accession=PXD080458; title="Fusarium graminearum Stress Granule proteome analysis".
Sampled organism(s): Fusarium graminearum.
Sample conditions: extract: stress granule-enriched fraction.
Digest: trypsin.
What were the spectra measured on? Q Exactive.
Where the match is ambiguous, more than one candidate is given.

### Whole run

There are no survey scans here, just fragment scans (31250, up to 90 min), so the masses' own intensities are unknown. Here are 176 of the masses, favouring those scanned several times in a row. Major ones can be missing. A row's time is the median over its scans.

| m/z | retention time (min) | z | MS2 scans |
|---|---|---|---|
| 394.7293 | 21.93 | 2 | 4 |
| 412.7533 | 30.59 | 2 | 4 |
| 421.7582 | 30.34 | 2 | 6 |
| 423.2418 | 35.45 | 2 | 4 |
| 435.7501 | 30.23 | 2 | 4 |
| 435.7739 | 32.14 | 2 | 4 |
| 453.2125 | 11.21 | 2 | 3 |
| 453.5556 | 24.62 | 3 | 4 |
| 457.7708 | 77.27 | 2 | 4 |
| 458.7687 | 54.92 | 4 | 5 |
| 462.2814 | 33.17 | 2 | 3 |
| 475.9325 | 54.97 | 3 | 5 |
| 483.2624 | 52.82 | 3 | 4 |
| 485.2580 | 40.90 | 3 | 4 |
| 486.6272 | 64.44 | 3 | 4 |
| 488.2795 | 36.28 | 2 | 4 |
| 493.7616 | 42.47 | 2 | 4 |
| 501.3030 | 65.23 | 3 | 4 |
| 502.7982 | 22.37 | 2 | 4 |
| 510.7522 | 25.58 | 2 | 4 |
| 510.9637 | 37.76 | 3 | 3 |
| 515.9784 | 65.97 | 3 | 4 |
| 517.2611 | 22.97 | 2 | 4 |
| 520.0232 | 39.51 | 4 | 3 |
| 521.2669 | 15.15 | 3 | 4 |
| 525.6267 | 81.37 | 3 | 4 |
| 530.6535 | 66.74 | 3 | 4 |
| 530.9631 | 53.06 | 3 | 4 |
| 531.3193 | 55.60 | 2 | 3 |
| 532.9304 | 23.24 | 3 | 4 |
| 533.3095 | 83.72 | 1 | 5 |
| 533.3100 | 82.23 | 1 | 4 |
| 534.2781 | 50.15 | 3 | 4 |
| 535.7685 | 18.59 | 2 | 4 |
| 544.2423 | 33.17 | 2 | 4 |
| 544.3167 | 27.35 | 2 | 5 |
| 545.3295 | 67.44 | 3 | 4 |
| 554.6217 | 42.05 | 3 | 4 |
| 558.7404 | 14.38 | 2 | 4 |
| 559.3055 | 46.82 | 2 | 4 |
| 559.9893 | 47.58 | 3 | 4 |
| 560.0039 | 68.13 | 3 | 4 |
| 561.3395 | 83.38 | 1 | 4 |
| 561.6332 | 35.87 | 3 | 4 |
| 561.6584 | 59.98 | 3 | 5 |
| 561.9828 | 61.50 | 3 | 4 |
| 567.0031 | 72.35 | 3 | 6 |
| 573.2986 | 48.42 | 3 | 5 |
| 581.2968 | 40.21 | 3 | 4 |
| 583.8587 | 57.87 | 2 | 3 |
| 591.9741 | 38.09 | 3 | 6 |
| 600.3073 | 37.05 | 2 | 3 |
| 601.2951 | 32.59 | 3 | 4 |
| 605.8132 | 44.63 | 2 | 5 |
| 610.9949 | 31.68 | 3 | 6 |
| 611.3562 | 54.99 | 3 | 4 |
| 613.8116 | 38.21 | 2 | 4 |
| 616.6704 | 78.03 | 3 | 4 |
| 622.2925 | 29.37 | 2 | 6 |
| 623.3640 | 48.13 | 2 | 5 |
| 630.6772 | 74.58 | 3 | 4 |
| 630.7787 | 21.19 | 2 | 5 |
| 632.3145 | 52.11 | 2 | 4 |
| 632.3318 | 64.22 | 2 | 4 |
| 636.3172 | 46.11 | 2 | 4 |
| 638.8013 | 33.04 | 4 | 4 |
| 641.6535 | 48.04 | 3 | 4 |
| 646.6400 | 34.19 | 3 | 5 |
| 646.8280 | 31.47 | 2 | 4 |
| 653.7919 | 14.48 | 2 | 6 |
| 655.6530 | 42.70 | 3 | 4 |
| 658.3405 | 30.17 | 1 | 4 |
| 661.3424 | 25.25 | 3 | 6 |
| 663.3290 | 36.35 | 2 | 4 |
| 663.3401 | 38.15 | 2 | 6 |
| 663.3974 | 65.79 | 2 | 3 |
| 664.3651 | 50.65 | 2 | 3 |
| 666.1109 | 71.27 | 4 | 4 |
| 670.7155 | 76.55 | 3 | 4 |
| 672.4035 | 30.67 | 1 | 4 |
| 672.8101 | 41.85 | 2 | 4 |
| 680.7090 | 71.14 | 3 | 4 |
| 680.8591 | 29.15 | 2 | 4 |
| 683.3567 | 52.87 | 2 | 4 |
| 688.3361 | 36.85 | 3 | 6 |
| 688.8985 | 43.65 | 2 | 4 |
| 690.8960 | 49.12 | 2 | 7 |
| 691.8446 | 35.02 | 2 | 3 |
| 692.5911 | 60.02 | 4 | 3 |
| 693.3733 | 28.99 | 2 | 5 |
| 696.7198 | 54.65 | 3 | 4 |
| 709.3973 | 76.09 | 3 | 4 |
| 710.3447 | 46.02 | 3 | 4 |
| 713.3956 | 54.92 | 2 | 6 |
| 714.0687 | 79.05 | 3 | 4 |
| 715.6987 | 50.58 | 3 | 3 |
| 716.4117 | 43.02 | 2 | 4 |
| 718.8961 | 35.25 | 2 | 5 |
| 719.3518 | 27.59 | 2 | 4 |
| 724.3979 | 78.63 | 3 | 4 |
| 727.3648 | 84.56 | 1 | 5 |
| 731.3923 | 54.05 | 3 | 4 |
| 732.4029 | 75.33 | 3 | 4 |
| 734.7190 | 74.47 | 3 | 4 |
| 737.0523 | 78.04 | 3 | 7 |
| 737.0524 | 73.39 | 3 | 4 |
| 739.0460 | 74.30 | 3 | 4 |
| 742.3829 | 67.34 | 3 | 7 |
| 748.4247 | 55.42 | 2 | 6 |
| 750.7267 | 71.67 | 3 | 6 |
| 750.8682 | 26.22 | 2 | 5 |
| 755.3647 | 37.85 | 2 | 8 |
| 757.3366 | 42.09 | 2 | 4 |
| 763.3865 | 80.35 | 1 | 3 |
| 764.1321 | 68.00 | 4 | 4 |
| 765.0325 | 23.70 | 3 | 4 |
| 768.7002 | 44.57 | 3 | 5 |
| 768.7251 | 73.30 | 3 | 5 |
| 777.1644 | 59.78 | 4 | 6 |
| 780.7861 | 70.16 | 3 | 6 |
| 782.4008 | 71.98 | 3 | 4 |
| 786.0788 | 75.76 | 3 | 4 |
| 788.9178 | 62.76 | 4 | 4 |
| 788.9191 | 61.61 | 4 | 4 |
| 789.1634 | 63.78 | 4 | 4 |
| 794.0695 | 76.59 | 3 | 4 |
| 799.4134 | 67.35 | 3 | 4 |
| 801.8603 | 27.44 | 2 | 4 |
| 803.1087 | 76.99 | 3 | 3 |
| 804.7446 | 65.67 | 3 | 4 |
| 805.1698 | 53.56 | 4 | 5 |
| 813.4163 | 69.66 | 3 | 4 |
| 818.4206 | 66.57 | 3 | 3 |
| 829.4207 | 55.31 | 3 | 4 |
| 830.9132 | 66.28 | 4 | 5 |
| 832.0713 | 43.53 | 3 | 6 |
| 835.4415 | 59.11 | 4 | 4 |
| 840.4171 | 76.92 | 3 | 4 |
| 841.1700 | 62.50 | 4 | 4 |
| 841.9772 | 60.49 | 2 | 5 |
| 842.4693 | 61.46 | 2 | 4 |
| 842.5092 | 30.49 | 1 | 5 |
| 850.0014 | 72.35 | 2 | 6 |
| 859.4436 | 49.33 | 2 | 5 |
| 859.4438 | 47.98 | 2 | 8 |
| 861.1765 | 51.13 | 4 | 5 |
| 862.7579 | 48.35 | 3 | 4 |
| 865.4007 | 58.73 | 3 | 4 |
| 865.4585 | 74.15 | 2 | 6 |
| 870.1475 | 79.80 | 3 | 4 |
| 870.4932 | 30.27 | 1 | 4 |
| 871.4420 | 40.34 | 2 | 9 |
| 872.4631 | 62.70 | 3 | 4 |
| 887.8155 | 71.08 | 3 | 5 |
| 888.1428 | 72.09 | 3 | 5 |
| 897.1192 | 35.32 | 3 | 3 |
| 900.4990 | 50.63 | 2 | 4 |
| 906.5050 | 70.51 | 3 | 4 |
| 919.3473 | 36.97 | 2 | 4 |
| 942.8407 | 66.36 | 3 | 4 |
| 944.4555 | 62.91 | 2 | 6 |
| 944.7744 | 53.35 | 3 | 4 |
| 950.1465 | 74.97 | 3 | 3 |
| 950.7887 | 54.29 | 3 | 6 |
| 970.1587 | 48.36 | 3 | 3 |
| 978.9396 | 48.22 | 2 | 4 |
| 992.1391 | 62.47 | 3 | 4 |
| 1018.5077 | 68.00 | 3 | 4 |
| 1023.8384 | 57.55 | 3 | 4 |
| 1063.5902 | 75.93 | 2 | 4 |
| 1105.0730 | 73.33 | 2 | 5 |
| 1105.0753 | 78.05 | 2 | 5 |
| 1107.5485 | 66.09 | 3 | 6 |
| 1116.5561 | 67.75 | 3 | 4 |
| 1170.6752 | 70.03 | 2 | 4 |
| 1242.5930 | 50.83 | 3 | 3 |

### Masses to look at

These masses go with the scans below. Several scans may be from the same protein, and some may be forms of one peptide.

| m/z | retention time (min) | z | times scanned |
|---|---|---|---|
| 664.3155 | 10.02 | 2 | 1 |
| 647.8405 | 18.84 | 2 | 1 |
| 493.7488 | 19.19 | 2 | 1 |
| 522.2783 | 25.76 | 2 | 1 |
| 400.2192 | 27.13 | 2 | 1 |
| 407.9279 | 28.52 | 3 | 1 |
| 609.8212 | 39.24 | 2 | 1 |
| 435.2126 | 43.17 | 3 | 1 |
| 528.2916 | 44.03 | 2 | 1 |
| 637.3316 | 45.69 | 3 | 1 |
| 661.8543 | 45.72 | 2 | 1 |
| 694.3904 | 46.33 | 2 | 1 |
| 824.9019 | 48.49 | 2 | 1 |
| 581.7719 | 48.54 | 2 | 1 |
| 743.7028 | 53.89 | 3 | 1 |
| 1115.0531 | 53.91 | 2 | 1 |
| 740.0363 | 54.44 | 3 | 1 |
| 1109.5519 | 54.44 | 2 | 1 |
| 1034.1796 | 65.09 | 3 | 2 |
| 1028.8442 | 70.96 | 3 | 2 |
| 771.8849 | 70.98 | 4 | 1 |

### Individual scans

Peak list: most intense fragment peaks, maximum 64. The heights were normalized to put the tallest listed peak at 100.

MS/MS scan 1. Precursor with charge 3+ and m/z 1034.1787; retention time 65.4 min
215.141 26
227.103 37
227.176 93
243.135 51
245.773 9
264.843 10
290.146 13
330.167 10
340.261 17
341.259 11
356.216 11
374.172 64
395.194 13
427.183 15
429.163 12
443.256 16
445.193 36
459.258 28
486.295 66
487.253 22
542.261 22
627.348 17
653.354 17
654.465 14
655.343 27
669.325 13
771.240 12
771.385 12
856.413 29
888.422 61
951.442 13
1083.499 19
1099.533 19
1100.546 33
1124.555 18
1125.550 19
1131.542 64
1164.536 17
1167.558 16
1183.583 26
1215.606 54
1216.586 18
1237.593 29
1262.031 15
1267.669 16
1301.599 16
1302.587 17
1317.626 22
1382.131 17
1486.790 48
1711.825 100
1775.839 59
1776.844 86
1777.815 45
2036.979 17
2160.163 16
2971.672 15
Assignments: y2 (290.146), y10 (1164.536), y11 (1301.599), y15 (1775.839), y15++ (888.422), y19++ (1131.542), y21++ (1215.606), b2 (227.176), b3 (340.261), y11-CH4SO (1237.593), y15-CH4SO (1711.825), y15-CH4SO++ (856.413), y21-CH4SO++ (1183.583), b6-H2O (653.354), b21-NH3++ (1167.558), internal-LES (330.167), internal-PEF (374.172), internal-PAPE (395.194), internal-ESDP (429.163), internal-ILES (443.256), internal-LESD (445.193), internal-PAPEF (542.261), internal-PMFVHG (669.325), y15 iso1 (1776.844)
Peptide candidates: {"LILESDPAPEFIPMFVHGTQQIM(ox)AEDR": "strong"}

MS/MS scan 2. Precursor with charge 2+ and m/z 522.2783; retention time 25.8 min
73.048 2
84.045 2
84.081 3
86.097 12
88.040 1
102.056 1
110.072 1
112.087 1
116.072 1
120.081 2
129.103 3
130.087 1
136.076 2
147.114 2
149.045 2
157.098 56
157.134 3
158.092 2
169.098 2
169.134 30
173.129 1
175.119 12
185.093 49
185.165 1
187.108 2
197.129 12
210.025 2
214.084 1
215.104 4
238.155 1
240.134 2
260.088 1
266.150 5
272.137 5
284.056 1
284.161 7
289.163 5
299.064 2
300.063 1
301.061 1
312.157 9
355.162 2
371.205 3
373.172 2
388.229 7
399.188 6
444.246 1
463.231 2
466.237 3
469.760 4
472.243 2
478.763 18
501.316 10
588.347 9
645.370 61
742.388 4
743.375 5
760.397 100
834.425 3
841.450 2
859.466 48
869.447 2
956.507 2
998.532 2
Assignments: y1 (175.119), y2 (289.163), y3 (388.229), y4 (501.316), y5 (588.347), y6 (645.370), y7 (760.397), y8 (859.466), y9++ (478.763), b2 (185.093), b3 (284.161), b4 (399.188), b9 (869.447), y1-NH3 (158.092), y2-NH3 (272.137), y3-NH3 (371.205), y7-H2O (742.388), y7-NH3 (743.375), y8-H2O (841.450), y9-H2O++ (469.760), b3-H2O (266.150), a2 (157.098), internal-PV-CO (169.134), internal-VD-CO (187.108), internal-PV (197.129), internal-VD (215.104), internal-DGS (260.088), internal-PVD (312.157), internal-DGSL (373.172), immonium L/I (86.097), immonium D (88.040), immonium R-NH3 (112.087)
Peptide candidates: {"SPVDGSLVNR": "very strong"}

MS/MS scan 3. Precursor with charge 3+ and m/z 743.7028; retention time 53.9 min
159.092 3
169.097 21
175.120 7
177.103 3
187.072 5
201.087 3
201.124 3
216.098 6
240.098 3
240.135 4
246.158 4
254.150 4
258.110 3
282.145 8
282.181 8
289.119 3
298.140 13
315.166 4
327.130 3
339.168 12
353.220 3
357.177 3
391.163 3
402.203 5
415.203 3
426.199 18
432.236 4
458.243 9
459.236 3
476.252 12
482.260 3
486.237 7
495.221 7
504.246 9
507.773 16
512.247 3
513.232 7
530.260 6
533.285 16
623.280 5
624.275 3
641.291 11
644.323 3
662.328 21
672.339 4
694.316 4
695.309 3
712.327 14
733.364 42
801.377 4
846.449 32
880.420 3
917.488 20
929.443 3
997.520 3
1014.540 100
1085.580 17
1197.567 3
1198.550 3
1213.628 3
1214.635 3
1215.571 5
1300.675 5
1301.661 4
Assignments: y1 (175.120), y2 (246.158), y3 (432.236), y4 (533.285), y5 (662.328), y6 (733.364), y7 (846.449), y8 (917.488), y9 (1014.540), y9++ (507.773), y10 (1085.580), y11 (1213.628), y12 (1300.675), b2 (187.072), b4 (357.177), b5 (504.246), b7 (672.339), b8 (801.377), b9 (929.443), b12 (1215.571), y5-H2O (644.323), y9-NH3 (997.520), b3-H2O (282.145), b4-H2O (339.168), b5-H2O (486.237), b12-H2O (1197.567), b12-NH3 (1198.550), a5 (476.252), internal-PA (169.097), internal-AE (201.087), internal-QS (216.098), internal-EQ-H2O (240.098), internal-APA (240.135), internal-EQ (258.110), internal-PAL (282.181), internal-PAE (298.140), internal-APAL (353.220), internal-PAEQ (426.199), internal-PALAE (482.260), internal-PAEQS (513.232), internal-PAEQSQ (641.291), immonium W (159.092), y11 iso1 (1214.635)
Peptide candidates: {"EGLGFPAEQSQAPALAETWAR": "very strong"}

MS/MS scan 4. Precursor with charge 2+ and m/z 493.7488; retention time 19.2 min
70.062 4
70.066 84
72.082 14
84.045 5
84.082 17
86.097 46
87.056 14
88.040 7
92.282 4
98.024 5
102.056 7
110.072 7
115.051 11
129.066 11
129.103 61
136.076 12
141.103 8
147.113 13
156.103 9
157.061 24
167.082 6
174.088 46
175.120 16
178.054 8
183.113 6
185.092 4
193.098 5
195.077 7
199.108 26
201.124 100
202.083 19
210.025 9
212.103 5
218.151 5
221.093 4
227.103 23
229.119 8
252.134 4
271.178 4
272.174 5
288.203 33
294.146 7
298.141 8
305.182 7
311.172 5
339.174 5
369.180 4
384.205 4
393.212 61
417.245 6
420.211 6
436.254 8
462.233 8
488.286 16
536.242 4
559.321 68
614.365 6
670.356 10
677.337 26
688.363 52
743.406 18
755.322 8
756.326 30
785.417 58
Assignments: y1 (175.120), y2 (288.203), y3 (417.245), y4 (488.286), y5 (559.321), y6 (688.363), y7 (785.417), y7++ (393.212), b2 (202.083), y2-NH3 (271.178), y6-H2O (670.356), y7-H2O++ (384.205), a1 (87.056), a2 (174.088), internal-SP-H2O (167.082), internal-SP (185.092), internal-PE-CO (199.108), internal-PE (227.103), internal-PEA (298.141), internal-PEAA (369.180), immonium P (70.066), immonium E-H2O (84.045), immonium L/I (86.097), immonium E (102.056)
Peptide candidates: {"NSPEAAELR": "very strong"}

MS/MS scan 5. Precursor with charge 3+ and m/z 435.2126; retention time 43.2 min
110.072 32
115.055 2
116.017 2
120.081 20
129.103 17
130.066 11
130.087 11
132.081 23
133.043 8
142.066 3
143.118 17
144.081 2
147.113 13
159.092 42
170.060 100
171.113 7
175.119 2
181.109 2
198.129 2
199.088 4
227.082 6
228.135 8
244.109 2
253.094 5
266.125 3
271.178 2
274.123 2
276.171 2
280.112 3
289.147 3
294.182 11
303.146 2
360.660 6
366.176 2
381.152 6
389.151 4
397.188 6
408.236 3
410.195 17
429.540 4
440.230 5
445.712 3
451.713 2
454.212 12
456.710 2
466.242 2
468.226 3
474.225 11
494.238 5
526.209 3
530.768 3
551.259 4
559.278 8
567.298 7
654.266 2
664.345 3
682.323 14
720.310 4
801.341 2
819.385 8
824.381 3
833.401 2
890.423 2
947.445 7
Assignments: y1 (147.113), y2 (294.182), y3 (454.212), y4 (567.298), y5 (682.323), y6 (819.385), y6++ (410.195), y7 (890.423), y7++ (445.712), y8 (947.445), y8++ (474.225), y9++ (530.768), y10++ (559.278), b2 (244.109), y1-H2O (129.103), y1-NH3 (130.087), y2-H2O (276.171), p-NH3+++ (429.540), internal-GL-CO (143.118), internal-GL (171.113), internal-GLG (228.135), internal-HD (253.094), internal-GAH (266.125), internal-IC(cam) (274.123), internal-HDI (366.176), internal-GAHD (381.152), internal-DIC(cam) (389.151), internal-HDIC(cam) (526.209), immonium H (110.072), immonium F (120.081), immonium C(cam) (133.043), immonium W (159.092)
Peptide candidates: {"WGLGAHDIC(cam)FK": "very strong"}

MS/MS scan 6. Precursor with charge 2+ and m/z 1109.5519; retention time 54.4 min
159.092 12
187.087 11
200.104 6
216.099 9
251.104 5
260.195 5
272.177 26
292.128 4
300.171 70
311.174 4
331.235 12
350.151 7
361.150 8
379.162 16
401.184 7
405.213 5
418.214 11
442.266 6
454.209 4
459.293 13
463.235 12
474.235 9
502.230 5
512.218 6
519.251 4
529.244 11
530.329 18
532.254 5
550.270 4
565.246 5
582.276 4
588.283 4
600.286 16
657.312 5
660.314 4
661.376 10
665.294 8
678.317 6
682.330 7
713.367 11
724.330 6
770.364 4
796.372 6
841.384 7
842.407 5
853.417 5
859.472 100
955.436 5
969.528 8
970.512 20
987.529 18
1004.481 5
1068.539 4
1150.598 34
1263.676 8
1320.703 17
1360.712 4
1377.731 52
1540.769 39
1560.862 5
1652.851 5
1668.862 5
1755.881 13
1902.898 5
Assignments: y2 (260.195), y3 (331.235), y4 (459.293), y5 (530.329), y6 (661.376), y8 (859.472), y9 (987.529), y10 (1150.598), y11 (1263.676), y12 (1320.703), y13 (1377.731), y14 (1540.769), y15 (1668.862), y16 (1755.881), b2 (300.171), b3 (463.235), b4 (550.270), b5 (678.317), b6 (841.384), b8 (955.436), y4-NH3 (442.266), y9-H2O (969.528), y9-NH3 (970.512), y13-NH3 (1360.712), b4-H2O (532.254), b5-H2O (660.314), a2 (272.177), internal-AQ (200.104), internal-SQ (216.099), internal-YS (251.104), internal-QY (292.128), internal-WY (350.151), internal-YSQ-H2O (361.150), internal-YSQ (379.162), internal-PTMA (401.184), internal-LYQ (405.213), internal-PTMAQ (529.244), internal-WYSQ (565.246), internal-PTMAQA (600.286), immonium W (159.092)
Peptide candidates: {"LWYSQYGGLYQPTMAQAIK": "very strong"}

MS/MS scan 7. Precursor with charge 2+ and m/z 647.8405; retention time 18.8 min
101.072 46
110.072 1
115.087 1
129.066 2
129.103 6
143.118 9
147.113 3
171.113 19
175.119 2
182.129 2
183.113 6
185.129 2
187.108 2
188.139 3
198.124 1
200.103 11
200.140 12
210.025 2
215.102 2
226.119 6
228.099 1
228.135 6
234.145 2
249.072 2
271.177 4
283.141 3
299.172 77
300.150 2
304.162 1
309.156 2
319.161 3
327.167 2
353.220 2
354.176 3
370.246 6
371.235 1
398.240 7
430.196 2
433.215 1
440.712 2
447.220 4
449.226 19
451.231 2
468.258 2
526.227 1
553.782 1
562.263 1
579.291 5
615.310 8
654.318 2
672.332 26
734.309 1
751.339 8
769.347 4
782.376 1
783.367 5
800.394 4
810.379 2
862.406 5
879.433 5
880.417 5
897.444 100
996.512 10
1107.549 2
Assignments: y1 (147.113), y3 (319.161), y4 (447.220), y6 (615.310), y7 (672.332), y8 (800.394), y9 (897.444), y9++ (449.226), y10 (996.512), b2 (171.113), b3 (299.172), b4 (398.240), y1-H2O (129.103), y4-NH3 (430.196), y7-H2O (654.318), y8-H2O (782.376), y8-NH3 (783.367), y9-H2O (879.433), y9-NH3 (880.417), y9-NH3++ (440.712), y11-NH3 (1107.549), y11-H2O++ (553.782), a2 (143.118), a3 (271.177), a4 (370.246), internal-PQ-CO (198.124), internal-AQ (200.103), internal-QV-CO (200.140), internal-PQ (226.119), internal-QV (228.135), internal-PQG (283.141), internal-QGPA (354.176), internal-PQGPA (451.231), internal-PQGPAQ (579.291), immonium Q (101.072)
Peptide candidates: {"VAQVPQGPAQGDK": "very strong"}

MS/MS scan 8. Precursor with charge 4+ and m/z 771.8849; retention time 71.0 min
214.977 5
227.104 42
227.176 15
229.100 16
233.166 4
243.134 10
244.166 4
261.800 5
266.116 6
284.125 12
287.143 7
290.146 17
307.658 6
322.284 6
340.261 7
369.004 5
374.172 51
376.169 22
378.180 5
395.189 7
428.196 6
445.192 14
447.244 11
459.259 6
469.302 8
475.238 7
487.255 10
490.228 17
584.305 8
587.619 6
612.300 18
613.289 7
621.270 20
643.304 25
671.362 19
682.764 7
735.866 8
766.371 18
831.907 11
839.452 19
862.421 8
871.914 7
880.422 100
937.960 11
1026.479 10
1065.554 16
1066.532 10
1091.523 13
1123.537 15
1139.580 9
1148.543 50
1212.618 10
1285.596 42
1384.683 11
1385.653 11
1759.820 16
Against scan 1, the neutral mass is about 16.00 Da lighter. Shared peaks include that scan's b2, b3 and y2. Moved by the same mass, divided by the ion's charge: scan 1's y10 to 1148.543, y11 to 1285.596, y15 to 1759.820, y15++ to 880.422, y19++ to 1123.537.
Assignments: y2 (290.146), y4 (490.228), y5 (621.270), y7 (862.421), y9 (1091.523), y10 (1148.543), y11 (1285.596), y11++ (643.304), y12 (1384.683), y13++ (766.371), y15 (1759.820), y15++ (880.422), y19++ (1123.537), b2 (227.176), b3 (340.261), b4 (469.302), b6 (671.362), b8 (839.452), b10 (1065.554), b11 (1212.618), y15-NH3++ (871.914), internal-PE (227.104), internal-PM (229.100), internal-LE (243.134), internal-DPA (284.125), internal-PEF (374.172), internal-PMF (376.169), internal-LESD (445.192), internal-PMFV (475.238), internal-PEFI (487.255), internal-PMFVH (612.300)
Peptide candidates: {"LILESDPAPEFIPMFVHGTQQIMAEDR": "very strong"}

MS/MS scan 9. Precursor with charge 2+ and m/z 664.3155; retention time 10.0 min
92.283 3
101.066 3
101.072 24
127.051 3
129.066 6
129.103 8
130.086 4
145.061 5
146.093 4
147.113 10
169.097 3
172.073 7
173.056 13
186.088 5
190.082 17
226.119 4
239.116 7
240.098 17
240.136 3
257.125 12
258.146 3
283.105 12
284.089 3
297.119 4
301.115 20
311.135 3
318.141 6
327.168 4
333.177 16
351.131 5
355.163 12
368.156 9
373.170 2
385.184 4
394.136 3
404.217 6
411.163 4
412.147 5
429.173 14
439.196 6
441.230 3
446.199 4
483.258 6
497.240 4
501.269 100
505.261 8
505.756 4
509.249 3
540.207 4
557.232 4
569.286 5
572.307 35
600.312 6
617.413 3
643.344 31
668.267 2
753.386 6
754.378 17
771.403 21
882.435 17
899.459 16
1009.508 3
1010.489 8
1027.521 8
Assignments: y1 (147.113), y3 (333.177), y4 (404.217), y5 (501.269), y6 (572.307), y7 (643.344), y8 (771.403), y9 (899.459), y10 (1027.521), b2 (173.056), b3 (301.115), b4 (429.173), b5 (557.232), y1-H2O (129.103), y1-NH3 (130.086), y2-H2O (258.146), y5-H2O (483.258), y8-H2O (753.386), y8-NH3 (754.378), y9-NH3 (882.435), y9-H2O++ (441.230), y10-H2O (1009.508), y10-NH3 (1010.489), y10-H2O++ (505.261), y10-NH3++ (505.756), y11-H2O++ (569.286), b3-H2O (283.105), b3-NH3 (284.089), b4-H2O (411.163), b4-NH3 (412.147), b5-NH3 (540.207), b6-NH3 (668.267), a2 (145.061), internal-AG (129.066), internal-AP (169.097), internal-GQ (186.088), internal-PAG (226.119), internal-AAP (240.136), internal-QQ (257.125), internal-PAGE (355.163), internal-QQQ (385.184), immonium Q (101.072)
Peptide candidates: {"DGQQQQAAPAGEK": "very strong"}

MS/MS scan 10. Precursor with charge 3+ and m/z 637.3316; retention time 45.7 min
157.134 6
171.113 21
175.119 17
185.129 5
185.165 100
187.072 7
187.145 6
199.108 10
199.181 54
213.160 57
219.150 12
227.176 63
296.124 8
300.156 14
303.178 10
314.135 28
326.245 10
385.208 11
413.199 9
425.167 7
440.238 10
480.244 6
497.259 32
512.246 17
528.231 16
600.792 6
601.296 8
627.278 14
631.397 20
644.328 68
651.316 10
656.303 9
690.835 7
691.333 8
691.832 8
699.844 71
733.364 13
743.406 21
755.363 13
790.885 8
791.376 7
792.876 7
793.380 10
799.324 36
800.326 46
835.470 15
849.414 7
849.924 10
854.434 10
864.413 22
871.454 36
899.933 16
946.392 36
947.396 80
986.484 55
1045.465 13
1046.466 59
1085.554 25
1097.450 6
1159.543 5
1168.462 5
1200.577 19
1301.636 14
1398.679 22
Assignments: y1 (175.119), y2 (303.178), y3 (440.238), y4 (497.259), y5 (644.328), y7 (871.454), y8 (986.484), y9 (1085.554), y10 (1200.577), y10++ (600.792), y11 (1301.636), y11++ (651.316), y12 (1398.679), y12++ (699.844), y14++ (792.876), y15++ (849.414), b2 (213.160), b3 (326.245), y7-NH3 (854.434), y12-H2O++ (690.835), y12-NH3++ (691.333), y13-H2O++ (755.363), a2 (185.165), internal-IG (171.113), internal-GE (187.072), internal-PT (199.108), internal-PTD-H2O (296.124), internal-IGE (300.156), internal-PTD (314.135), internal-PTDVD (528.231), y10++ iso1 (601.296), y12-NH3++ iso1 (691.832), y14++ iso1 (793.380)
Peptide candidates: {"IVIGEPTDVDQVFGHQR": "very strong"}
Probable second peptide in the scan: LLVFGDDYSSR [z=2] - b2 (227.176), y4 (512.246), y5 (627.278), y7 (799.324), y8 (946.392), y9 (1045.465)

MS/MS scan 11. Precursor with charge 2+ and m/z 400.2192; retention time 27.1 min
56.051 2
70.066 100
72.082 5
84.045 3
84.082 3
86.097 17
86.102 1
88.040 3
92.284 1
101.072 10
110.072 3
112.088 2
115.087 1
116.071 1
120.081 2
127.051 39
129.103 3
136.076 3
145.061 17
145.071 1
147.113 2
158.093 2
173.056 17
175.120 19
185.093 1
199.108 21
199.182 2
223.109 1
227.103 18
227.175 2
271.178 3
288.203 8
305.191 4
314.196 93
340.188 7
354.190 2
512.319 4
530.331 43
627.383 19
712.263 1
Assignments: y1 (175.120), y2 (288.203), y4 (530.331), y5 (627.383), y5++ (314.196), b2 (173.056), y1-NH3 (158.093), y2-NH3 (271.178), y4-H2O (512.319), y5-H2O++ (305.191), a2 (145.061), internal-PE-CO (199.108), internal-LL-CO (199.182), internal-PE (227.103), internal-LL (227.175), internal-PEL (340.188), immonium P (70.066), immonium E-H2O (84.045), immonium L/I (86.097), immonium D (88.040), immonium R-NH3 (112.088)
Peptide candidates: {"GDPELLR": "strong"}

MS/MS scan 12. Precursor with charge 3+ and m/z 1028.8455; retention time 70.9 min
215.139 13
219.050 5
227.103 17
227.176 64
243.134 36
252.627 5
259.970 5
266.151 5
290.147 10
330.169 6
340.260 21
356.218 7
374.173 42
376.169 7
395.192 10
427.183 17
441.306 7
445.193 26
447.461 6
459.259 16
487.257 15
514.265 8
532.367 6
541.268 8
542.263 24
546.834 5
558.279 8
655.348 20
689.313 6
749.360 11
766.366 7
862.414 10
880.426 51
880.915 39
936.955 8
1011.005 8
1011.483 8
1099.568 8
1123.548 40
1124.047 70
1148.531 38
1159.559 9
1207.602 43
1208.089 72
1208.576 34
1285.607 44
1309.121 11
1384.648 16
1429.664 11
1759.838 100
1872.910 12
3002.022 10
The same neutral mass as scan 8, at another charge and at about the same time. Shared peaks include scan 8's y2, y7, y10, y11, y13++, y15, y15++ and y19++.
Assignments: y2 (290.147), y7 (862.414), y10 (1148.531), y11 (1285.607), y12 (1384.648), y13++ (766.366), y15 (1759.838), y15++ (880.426), y16 (1872.910), y16++ (936.955), y19++ (1123.548), y21++ (1207.602), y25++ (1429.664), b2 (227.176), b3 (340.260), internal-LE-CO (215.139), internal-PE (227.103), internal-LE (243.134), internal-PAP (266.151), internal-LES (330.169), internal-ILE (356.218), internal-PEF (374.173), internal-PMF (376.169), internal-PAPE (395.192), internal-LESD (445.193), internal-PEFI (487.257), internal-PAPEF (542.263), internal-PAPEFI (655.348), y19++ iso1 (1124.047)
Peptide candidates: {"LILESDPAPEFIPMFVHGTQQIMAEDR": "strong"}

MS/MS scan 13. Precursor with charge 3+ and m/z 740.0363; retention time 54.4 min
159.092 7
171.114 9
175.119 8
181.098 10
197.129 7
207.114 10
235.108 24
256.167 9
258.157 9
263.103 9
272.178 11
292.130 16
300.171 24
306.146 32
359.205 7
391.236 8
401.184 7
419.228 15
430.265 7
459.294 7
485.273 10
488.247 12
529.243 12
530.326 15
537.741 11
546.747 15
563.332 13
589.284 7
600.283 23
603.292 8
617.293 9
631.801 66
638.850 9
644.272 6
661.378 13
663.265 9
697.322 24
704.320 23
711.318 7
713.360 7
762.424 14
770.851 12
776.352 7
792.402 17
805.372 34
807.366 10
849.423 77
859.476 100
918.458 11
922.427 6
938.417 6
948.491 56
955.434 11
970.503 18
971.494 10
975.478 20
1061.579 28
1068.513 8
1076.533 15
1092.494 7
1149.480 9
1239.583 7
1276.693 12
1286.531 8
The same neutral mass as scan 6, in a different charge state and at about the same time. The peaks in common include scan 6's b2, b8, y4, y5, y6 and y8.
Assignments: y4 (459.294), y5 (530.326), y6 (661.378), y7 (762.424), y8 (859.476), b2 (300.171), b8 (955.434), b9 (1068.513), y9-NH3 (970.503), b8-NH3 (938.417), a2 (272.178), internal-PTMA (401.184), internal-PTMAQ (529.243), internal-PTMAQA (600.283), immonium W (159.092)
Peptide candidates: {"LWYSQYGGLYQPTMAQAIK": "strong"}
Probable second peptide in the scan: YAALLVGGGDFQLR [z=2] - y1 (175.119), b2 (235.108), b3 (306.146), b4 (419.228), y4 (563.332), y7 (792.402), y8 (849.423), y9 (948.491), y10 (1061.579)

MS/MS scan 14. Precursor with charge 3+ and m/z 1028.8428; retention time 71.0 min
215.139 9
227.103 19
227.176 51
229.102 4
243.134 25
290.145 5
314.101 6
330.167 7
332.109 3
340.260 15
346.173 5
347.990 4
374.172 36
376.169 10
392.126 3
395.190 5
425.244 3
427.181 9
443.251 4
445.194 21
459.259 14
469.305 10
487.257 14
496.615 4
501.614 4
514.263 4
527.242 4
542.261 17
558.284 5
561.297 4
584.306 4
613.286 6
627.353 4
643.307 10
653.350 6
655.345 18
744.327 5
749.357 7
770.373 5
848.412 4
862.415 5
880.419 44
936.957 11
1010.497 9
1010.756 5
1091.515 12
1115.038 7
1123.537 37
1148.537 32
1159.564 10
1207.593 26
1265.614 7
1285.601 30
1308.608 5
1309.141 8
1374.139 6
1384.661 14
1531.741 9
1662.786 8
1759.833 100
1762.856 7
The same neutral mass as scan 8, in a different charge state and at about the same time. The peaks in common include scan 8's y9, y10, y11, y11++, y12, y15, y15++ and y19++.
Assignments: y2 (290.145), y7 (862.415), y9 (1091.515), y10 (1148.537), y11 (1285.601), y11++ (643.307), y12 (1384.661), y13 (1531.741), y14 (1662.786), y15 (1759.833), y15++ (880.419), y16++ (936.957), y17++ (1010.497), y19++ (1123.537), y21++ (1207.593), y23++ (1308.608), b2 (227.176), b3 (340.260), b4 (469.305), y19-NH3++ (1115.038), b6-H2O (653.350), internal-LE-CO (215.139), internal-PE (227.103), internal-PM (229.102), internal-LE (243.134), internal-ESD-H2O (314.101), internal-LES (330.167), internal-ESD (332.109), internal-PEF (374.172), internal-PMF (376.169), internal-ILES (443.251), internal-LESD (445.194), internal-PEFI (487.257), internal-PAPEF (542.261), internal-PEFIP (584.306), internal-PAPEFI (655.345)
Peptide candidates: {"LILESDPAPEFIPMFVHGTQQIMAEDR": "very strong"}

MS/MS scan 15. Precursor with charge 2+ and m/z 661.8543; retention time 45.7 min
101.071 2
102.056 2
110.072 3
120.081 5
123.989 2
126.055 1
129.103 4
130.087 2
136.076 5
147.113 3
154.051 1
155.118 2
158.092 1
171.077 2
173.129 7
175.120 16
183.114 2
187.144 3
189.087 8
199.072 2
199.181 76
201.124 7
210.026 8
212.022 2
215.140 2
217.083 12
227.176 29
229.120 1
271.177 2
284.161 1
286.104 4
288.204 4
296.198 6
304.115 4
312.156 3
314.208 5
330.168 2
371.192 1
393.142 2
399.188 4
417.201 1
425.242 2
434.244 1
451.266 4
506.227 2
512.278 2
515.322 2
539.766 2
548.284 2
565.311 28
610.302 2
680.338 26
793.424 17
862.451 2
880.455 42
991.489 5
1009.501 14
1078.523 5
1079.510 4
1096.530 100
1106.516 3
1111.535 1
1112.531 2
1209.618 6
Assignments: y1 (175.120), y2 (288.204), y3 (451.266), y4 (565.311), y5 (680.338), y6 (793.424), y7 (880.455), y8 (1009.501), y9 (1096.530), y10 (1209.618), b2 (227.176), b3 (314.208), y1-NH3 (158.092), y2-NH3 (271.177), y3-NH3 (434.244), y4-NH3 (548.284), y7-H2O (862.451), y8-H2O (991.489), y9-H2O (1078.523), y9-NH3 (1079.510), y9-H2O++ (539.766), b3-H2O (296.198), b4-H2O (425.242), b5-H2O (512.278), a2 (199.181), internal-LS-CO (173.129), internal-LS-H2O (183.114), internal-SE-CO (189.087), internal-SE-H2O (199.072), internal-LS (201.124), internal-SE (217.083), internal-ID (229.120), internal-SES-H2O (286.104), internal-SES (304.115), internal-LSE-H2O (312.156), internal-LSE (330.168), internal-DNY (393.142), internal-LSES (417.201), internal-IDNY (506.227), immonium E (102.056), immonium Y (136.076)
Peptide candidates: {"LLSESIDNYIR": "very strong"}

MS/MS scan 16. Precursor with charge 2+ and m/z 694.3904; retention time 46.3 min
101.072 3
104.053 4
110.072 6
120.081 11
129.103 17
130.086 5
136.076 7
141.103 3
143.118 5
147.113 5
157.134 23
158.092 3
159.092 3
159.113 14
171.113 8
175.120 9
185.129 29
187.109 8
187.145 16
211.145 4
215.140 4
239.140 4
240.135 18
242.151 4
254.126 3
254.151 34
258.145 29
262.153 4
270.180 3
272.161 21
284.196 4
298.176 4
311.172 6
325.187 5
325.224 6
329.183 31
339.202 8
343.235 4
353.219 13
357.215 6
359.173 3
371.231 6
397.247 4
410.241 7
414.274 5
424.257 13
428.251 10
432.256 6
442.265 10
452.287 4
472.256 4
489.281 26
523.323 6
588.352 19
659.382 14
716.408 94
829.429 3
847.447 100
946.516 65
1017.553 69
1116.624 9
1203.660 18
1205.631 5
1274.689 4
Assignments: y1 (175.120), y2 (262.153), y4 (432.256), y5 (489.281), y6 (588.352), y7 (659.382), y8 (716.408), y9 (847.447), y10 (946.516), y11 (1017.553), y12 (1116.624), y13 (1203.660), y14 (1274.689), b2 (185.129), b3 (272.161), b4 (371.231), b5 (442.265), y1-NH3 (158.092), y5-NH3 (472.256), y9-H2O (829.429), b3-H2O (254.151), b4-H2O (353.219), b5-H2O (424.257), b6-H2O (523.323), a2 (157.134), a4 (343.235), a5 (414.274), internal-VA-CO (143.118), internal-SV-CO (159.113), internal-VA (171.113), internal-SV (187.109), internal-ASV-H2O (240.135), internal-ASV (258.145), internal-VAV (270.180), internal-ASVA (329.183), internal-SVAV (357.215), immonium M (104.053)
Peptide candidates: {"IASVAVMGAVGGLSR": "very strong"}

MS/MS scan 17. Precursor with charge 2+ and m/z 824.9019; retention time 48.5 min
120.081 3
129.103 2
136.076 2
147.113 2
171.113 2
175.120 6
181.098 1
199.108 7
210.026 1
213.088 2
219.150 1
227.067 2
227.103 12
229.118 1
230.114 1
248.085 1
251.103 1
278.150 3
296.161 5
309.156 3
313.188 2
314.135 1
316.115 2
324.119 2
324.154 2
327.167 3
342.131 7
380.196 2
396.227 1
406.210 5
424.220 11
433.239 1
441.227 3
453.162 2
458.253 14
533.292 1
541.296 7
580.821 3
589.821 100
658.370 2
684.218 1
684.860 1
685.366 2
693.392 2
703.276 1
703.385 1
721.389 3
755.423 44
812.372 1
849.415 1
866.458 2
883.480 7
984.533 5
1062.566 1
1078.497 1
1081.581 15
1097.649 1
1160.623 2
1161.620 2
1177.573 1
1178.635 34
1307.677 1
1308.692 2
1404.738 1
Assignments: y1 (175.120), y3 (458.253), y5 (658.370), y6 (755.423), y7 (883.480), y8 (984.533), y9 (1081.581), y9++ (541.296), y10 (1178.635), y10++ (589.821), y11 (1307.677), y12 (1404.738), b3 (342.131), y3-NH3 (441.227), y7-NH3 (866.458), y7-H2O++ (433.239), y10-H2O (1160.623), y10-H2O++ (580.821), b2-H2O (227.067), b3-H2O (324.119), b4-H2O (453.162), a3 (314.135), internal-PT-CO (171.113), internal-PT-H2O (181.098), internal-PT (199.108), internal-DP (213.088), internal-PE (227.103), internal-TQ (230.114), internal-PPT-H2O (278.150), internal-PPT (296.161), internal-PTQ-H2O (309.156), internal-PEP (324.154), internal-PTQ (327.167), internal-PPTQ (424.220), y10-H2O iso1 (1161.620)
Peptide candidates: {"(ac)-SDPEPPTQPSLPWR": "very strong"}

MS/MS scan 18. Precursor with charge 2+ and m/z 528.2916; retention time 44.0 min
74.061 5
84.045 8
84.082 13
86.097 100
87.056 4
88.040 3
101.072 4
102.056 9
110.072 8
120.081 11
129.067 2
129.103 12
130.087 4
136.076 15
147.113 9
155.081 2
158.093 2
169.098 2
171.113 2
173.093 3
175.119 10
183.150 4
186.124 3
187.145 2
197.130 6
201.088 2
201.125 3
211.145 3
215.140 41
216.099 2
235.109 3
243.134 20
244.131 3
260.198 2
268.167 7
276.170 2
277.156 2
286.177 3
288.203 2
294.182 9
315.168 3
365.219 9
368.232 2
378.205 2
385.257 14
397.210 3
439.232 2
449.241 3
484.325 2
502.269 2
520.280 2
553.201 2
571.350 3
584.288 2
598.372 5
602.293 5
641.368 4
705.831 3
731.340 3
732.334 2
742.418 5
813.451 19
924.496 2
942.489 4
Assignments: y1 (147.113), y2 (294.182), y3 (365.219), y5 (641.368), y6 (742.418), y7 (813.451), y8 (942.489), b2 (243.134), y1-H2O (129.103), y1-NH3 (130.087), y2-H2O (276.170), y2-NH3 (277.156), b4-H2O (397.210), a2 (215.140), a3 (286.177), internal-AT-H2O (155.081), internal-AT (173.093), internal-EA (201.088), internal-YA (235.109), internal-TLY (378.205), internal-ATLY (449.241), immonium T (74.061), immonium E-H2O (84.045), immonium K-NH3 (84.082), immonium L/I (86.097), immonium E (102.056), immonium F (120.081), immonium Y (136.076)
Peptide candidates: {"LEATLYAFK": "very strong"}

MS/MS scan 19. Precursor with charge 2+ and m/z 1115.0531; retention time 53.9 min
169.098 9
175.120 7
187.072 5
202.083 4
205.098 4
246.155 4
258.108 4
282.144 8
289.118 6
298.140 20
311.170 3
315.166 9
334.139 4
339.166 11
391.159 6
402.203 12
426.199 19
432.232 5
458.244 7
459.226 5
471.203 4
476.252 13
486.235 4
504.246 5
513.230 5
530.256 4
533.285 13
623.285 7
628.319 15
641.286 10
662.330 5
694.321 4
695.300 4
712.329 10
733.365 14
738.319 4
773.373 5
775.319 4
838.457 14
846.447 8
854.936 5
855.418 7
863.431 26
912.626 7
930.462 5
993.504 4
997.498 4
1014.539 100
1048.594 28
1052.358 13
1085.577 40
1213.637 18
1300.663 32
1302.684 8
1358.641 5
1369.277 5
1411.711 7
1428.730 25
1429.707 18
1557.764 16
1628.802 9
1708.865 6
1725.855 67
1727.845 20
The same neutral mass as scan 3, in a different charge state and at about the same time. Recurring here: that scan's y4, y5, y6, y7, y9, y10, y11 and y12.
Assignments: y1 (175.120), y2 (246.155), y3 (432.232), y4 (533.285), y5 (662.330), y6 (733.365), y7 (846.447), y9 (1014.539), y10 (1085.577), y11 (1213.637), y12 (1300.663), y13 (1428.730), y14 (1557.764), y15 (1628.802), y16 (1725.855), y16++ (863.431), b2 (187.072), b5 (504.246), y13-NH3 (1411.711), b3-H2O (282.144), b4-H2O (339.166), b5-H2O (486.235), a5 (476.252), internal-PA (169.098), internal-GF (205.098), internal-EQ (258.108), internal-PAE (298.140), internal-PAEQ (426.199), internal-PAEQS (513.230), internal-PAEQSQ (641.286)
Peptide candidates: {"EGLGFPAEQSQAPALAETWAR": "very strong"}

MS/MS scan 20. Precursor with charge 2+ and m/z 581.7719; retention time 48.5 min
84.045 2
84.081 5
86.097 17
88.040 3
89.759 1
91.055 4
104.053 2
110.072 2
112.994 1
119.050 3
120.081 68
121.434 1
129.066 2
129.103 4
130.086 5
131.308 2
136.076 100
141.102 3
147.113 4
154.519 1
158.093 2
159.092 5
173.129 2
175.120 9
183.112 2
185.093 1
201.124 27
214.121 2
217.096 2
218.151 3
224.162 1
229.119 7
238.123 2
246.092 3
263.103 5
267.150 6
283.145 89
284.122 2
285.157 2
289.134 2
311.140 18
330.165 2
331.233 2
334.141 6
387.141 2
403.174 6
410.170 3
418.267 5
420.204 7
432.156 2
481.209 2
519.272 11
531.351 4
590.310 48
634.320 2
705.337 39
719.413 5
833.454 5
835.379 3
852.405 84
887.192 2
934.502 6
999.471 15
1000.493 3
Assignments: y1 (175.120), y3 (420.204), y4 (519.272), y5 (590.310), y6 (705.337), y7 (852.405), y8 (999.471), b2 (311.140), y1-NH3 (158.093), y2-NH3 (289.134), y3-NH3 (403.174), y7-NH3 (835.379), a2 (283.145), internal-VN (214.121), internal-NM (246.092), internal-FD (263.103), internal-AVN (285.157), internal-FDA (334.141), internal-FFD (410.170), internal-FFDA (481.209), immonium D (88.040), immonium M (104.053), immonium F (120.081), immonium Y (136.076)
Peptide candidates: {"YFFDAVNMR": "very strong"}
Probable second peptide in the scan: DLTNGMLSLAK [z=2] - y1 (147.113), y2 (218.151), b2 (229.119), b3 (330.165), y3 (331.233), y4 (418.267), y5 (531.351), y7 (719.413), y8 (833.454), y9 (934.502)

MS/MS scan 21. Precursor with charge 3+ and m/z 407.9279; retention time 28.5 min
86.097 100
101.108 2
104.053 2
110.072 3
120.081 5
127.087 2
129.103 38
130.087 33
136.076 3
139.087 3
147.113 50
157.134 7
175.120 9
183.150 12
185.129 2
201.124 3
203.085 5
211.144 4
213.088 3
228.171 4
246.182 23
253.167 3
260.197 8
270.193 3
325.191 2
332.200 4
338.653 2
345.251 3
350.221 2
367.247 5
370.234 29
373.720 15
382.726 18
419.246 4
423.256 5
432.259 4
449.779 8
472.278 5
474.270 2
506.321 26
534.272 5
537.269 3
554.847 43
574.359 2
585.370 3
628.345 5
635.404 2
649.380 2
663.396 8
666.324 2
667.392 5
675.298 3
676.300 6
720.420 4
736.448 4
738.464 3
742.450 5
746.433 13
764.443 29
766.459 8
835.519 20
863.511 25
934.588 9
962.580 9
Assignments: y1 (147.113), y2 (246.182), y3 (345.251), y6 (574.359), y8 (742.450), y9++ (449.779), y10++ (506.321), y11++ (554.847), y11+++ (370.234), b2 (211.144), y1-H2O (129.103), y1-NH3 (130.087), y2-H2O (228.171), a2 (183.150), internal-TV (201.124), internal-IR (270.193), internal-PIR (367.247), immonium L/I (86.097), immonium K (101.108)
Peptide candidates: {"LPIRPAGATVVK": "very strong"}

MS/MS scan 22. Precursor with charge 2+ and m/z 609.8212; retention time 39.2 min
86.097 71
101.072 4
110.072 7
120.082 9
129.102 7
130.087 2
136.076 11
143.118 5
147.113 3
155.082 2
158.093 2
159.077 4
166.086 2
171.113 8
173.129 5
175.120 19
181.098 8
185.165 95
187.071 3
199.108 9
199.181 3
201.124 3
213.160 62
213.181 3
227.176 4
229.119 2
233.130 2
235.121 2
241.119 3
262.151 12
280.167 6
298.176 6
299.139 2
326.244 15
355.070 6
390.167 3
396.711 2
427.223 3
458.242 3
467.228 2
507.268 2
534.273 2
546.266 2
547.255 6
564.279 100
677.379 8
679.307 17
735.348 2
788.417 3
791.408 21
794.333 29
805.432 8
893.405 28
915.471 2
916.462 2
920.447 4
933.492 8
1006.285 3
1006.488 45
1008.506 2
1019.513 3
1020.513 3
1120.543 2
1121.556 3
Assignments: y1 (175.120), y3 (467.228), y4 (564.279), y5 (679.307), y6 (794.333), y7 (893.405), y8 (1006.488), b2 (213.160), b3 (326.244), y1-NH3 (158.093), y4-H2O (546.266), y4-NH3 (547.255), a2 (185.165), internal-IL-CO (199.181), internal-IL (227.176), internal-PYE (390.167), immonium L/I (86.097), immonium Y (136.076)
Peptide candidates: {"VILVDDPYER": "very strong"}

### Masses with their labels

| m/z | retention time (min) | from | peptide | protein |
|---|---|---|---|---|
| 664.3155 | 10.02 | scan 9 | DGQQQQAAPAGEK | Translation initiation factor eIF2B subunit delta (A0A2H3FGQ1) |
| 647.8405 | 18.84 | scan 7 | VAQVPQGPAQGDK | Translation initiation factor eIF2B subunit delta (A0A2H3FGQ1) |
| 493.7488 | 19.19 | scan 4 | NSPEAAELR | Tafazzin family protein (A0A2H3HE20) |
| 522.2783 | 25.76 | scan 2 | SPVDGSLVNR | Tafazzin family protein (A0A2H3HE20) |
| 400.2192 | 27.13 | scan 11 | GDPELLR | Tafazzin family protein (A0A2H3HE20) |
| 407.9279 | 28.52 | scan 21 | LPIRPAGATVVK | Translation initiation factor eIF2B subunit delta (A0A2H3FGQ1) |
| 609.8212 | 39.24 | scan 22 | VILVDDPYER | Translation initiation factor eIF2B subunit delta (A0A2H3FGQ1) |
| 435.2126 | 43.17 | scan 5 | WGLGAHDIC(cam)FK | Tafazzin family protein (A0A2H3HE20) |
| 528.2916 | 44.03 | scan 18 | LEATLYAFK | Translation initiation factor eIF2B subunit delta (A0A2H3FGQ1) |
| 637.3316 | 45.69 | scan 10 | IVIGEPTDVDQVFGHQR | Tafazzin family protein (A0A2H3HE20) |
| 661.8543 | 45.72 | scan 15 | LLSESIDNYIR | Translation initiation factor eIF2B subunit delta (A0A2H3FGQ1) |
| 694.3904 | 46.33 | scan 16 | IASVAVMGAVGGLSR | Tafazzin family protein (A0A2H3HE20) |
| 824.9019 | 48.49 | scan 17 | (ac)-SDPEPPTQPSLPWR | Tafazzin family protein (A0A2H3HE20) |
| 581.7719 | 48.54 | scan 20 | YFFDAVNMR | Tafazzin family protein (A0A2H3HE20) |
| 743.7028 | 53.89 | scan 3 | EGLGFPAEQSQAPALAETWAR | Tafazzin family protein (A0A2H3HE20) |
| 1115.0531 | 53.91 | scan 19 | EGLGFPAEQSQAPALAETWAR | Tafazzin family protein (A0A2H3HE20) |
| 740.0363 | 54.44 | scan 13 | LWYSQYGGLYQPTMAQAIK | Tafazzin family protein (A0A2H3HE20) |
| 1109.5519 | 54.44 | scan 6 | LWYSQYGGLYQPTMAQAIK | Tafazzin family protein (A0A2H3HE20) |
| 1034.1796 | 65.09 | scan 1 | LILESDPAPEFIPMFVHGTQQIM(ox)AEDR | Tafazzin family protein (A0A2H3HE20) |
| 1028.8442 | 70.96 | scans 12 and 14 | LILESDPAPEFIPMFVHGTQQIMAEDR | Tafazzin family protein (A0A2H3HE20) |
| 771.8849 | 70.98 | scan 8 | LILESDPAPEFIPMFVHGTQQIMAEDR | Tafazzin family protein (A0A2H3HE20) |

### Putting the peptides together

- Scans 1, 2, 3, 4, 5, 6, 8, 10, 11, 12, 13, 14, 16, 17, 19 and 20: 11 peptides of Tafazzin family protein (FUG_LOCUS541843, A0A2H3HE20, Gibberella zeae). These scans cover residues 2-30, 87-106, 125-143, 227-253, 268-284, 294-309, 325-345 and 354-363 of its 368 residues.
- Scans 7, 9, 15, 18, 21 and 22: 6 peptides of Translation initiation factor eIF2B subunit delta (MDCFG202_LOCUS546077, A0A2H3FGQ1, Gibberella zeae). These scans cover residues 36-48, 72-84, 111-122, 173-181, 247-257 and 306-315 of its 453 residues.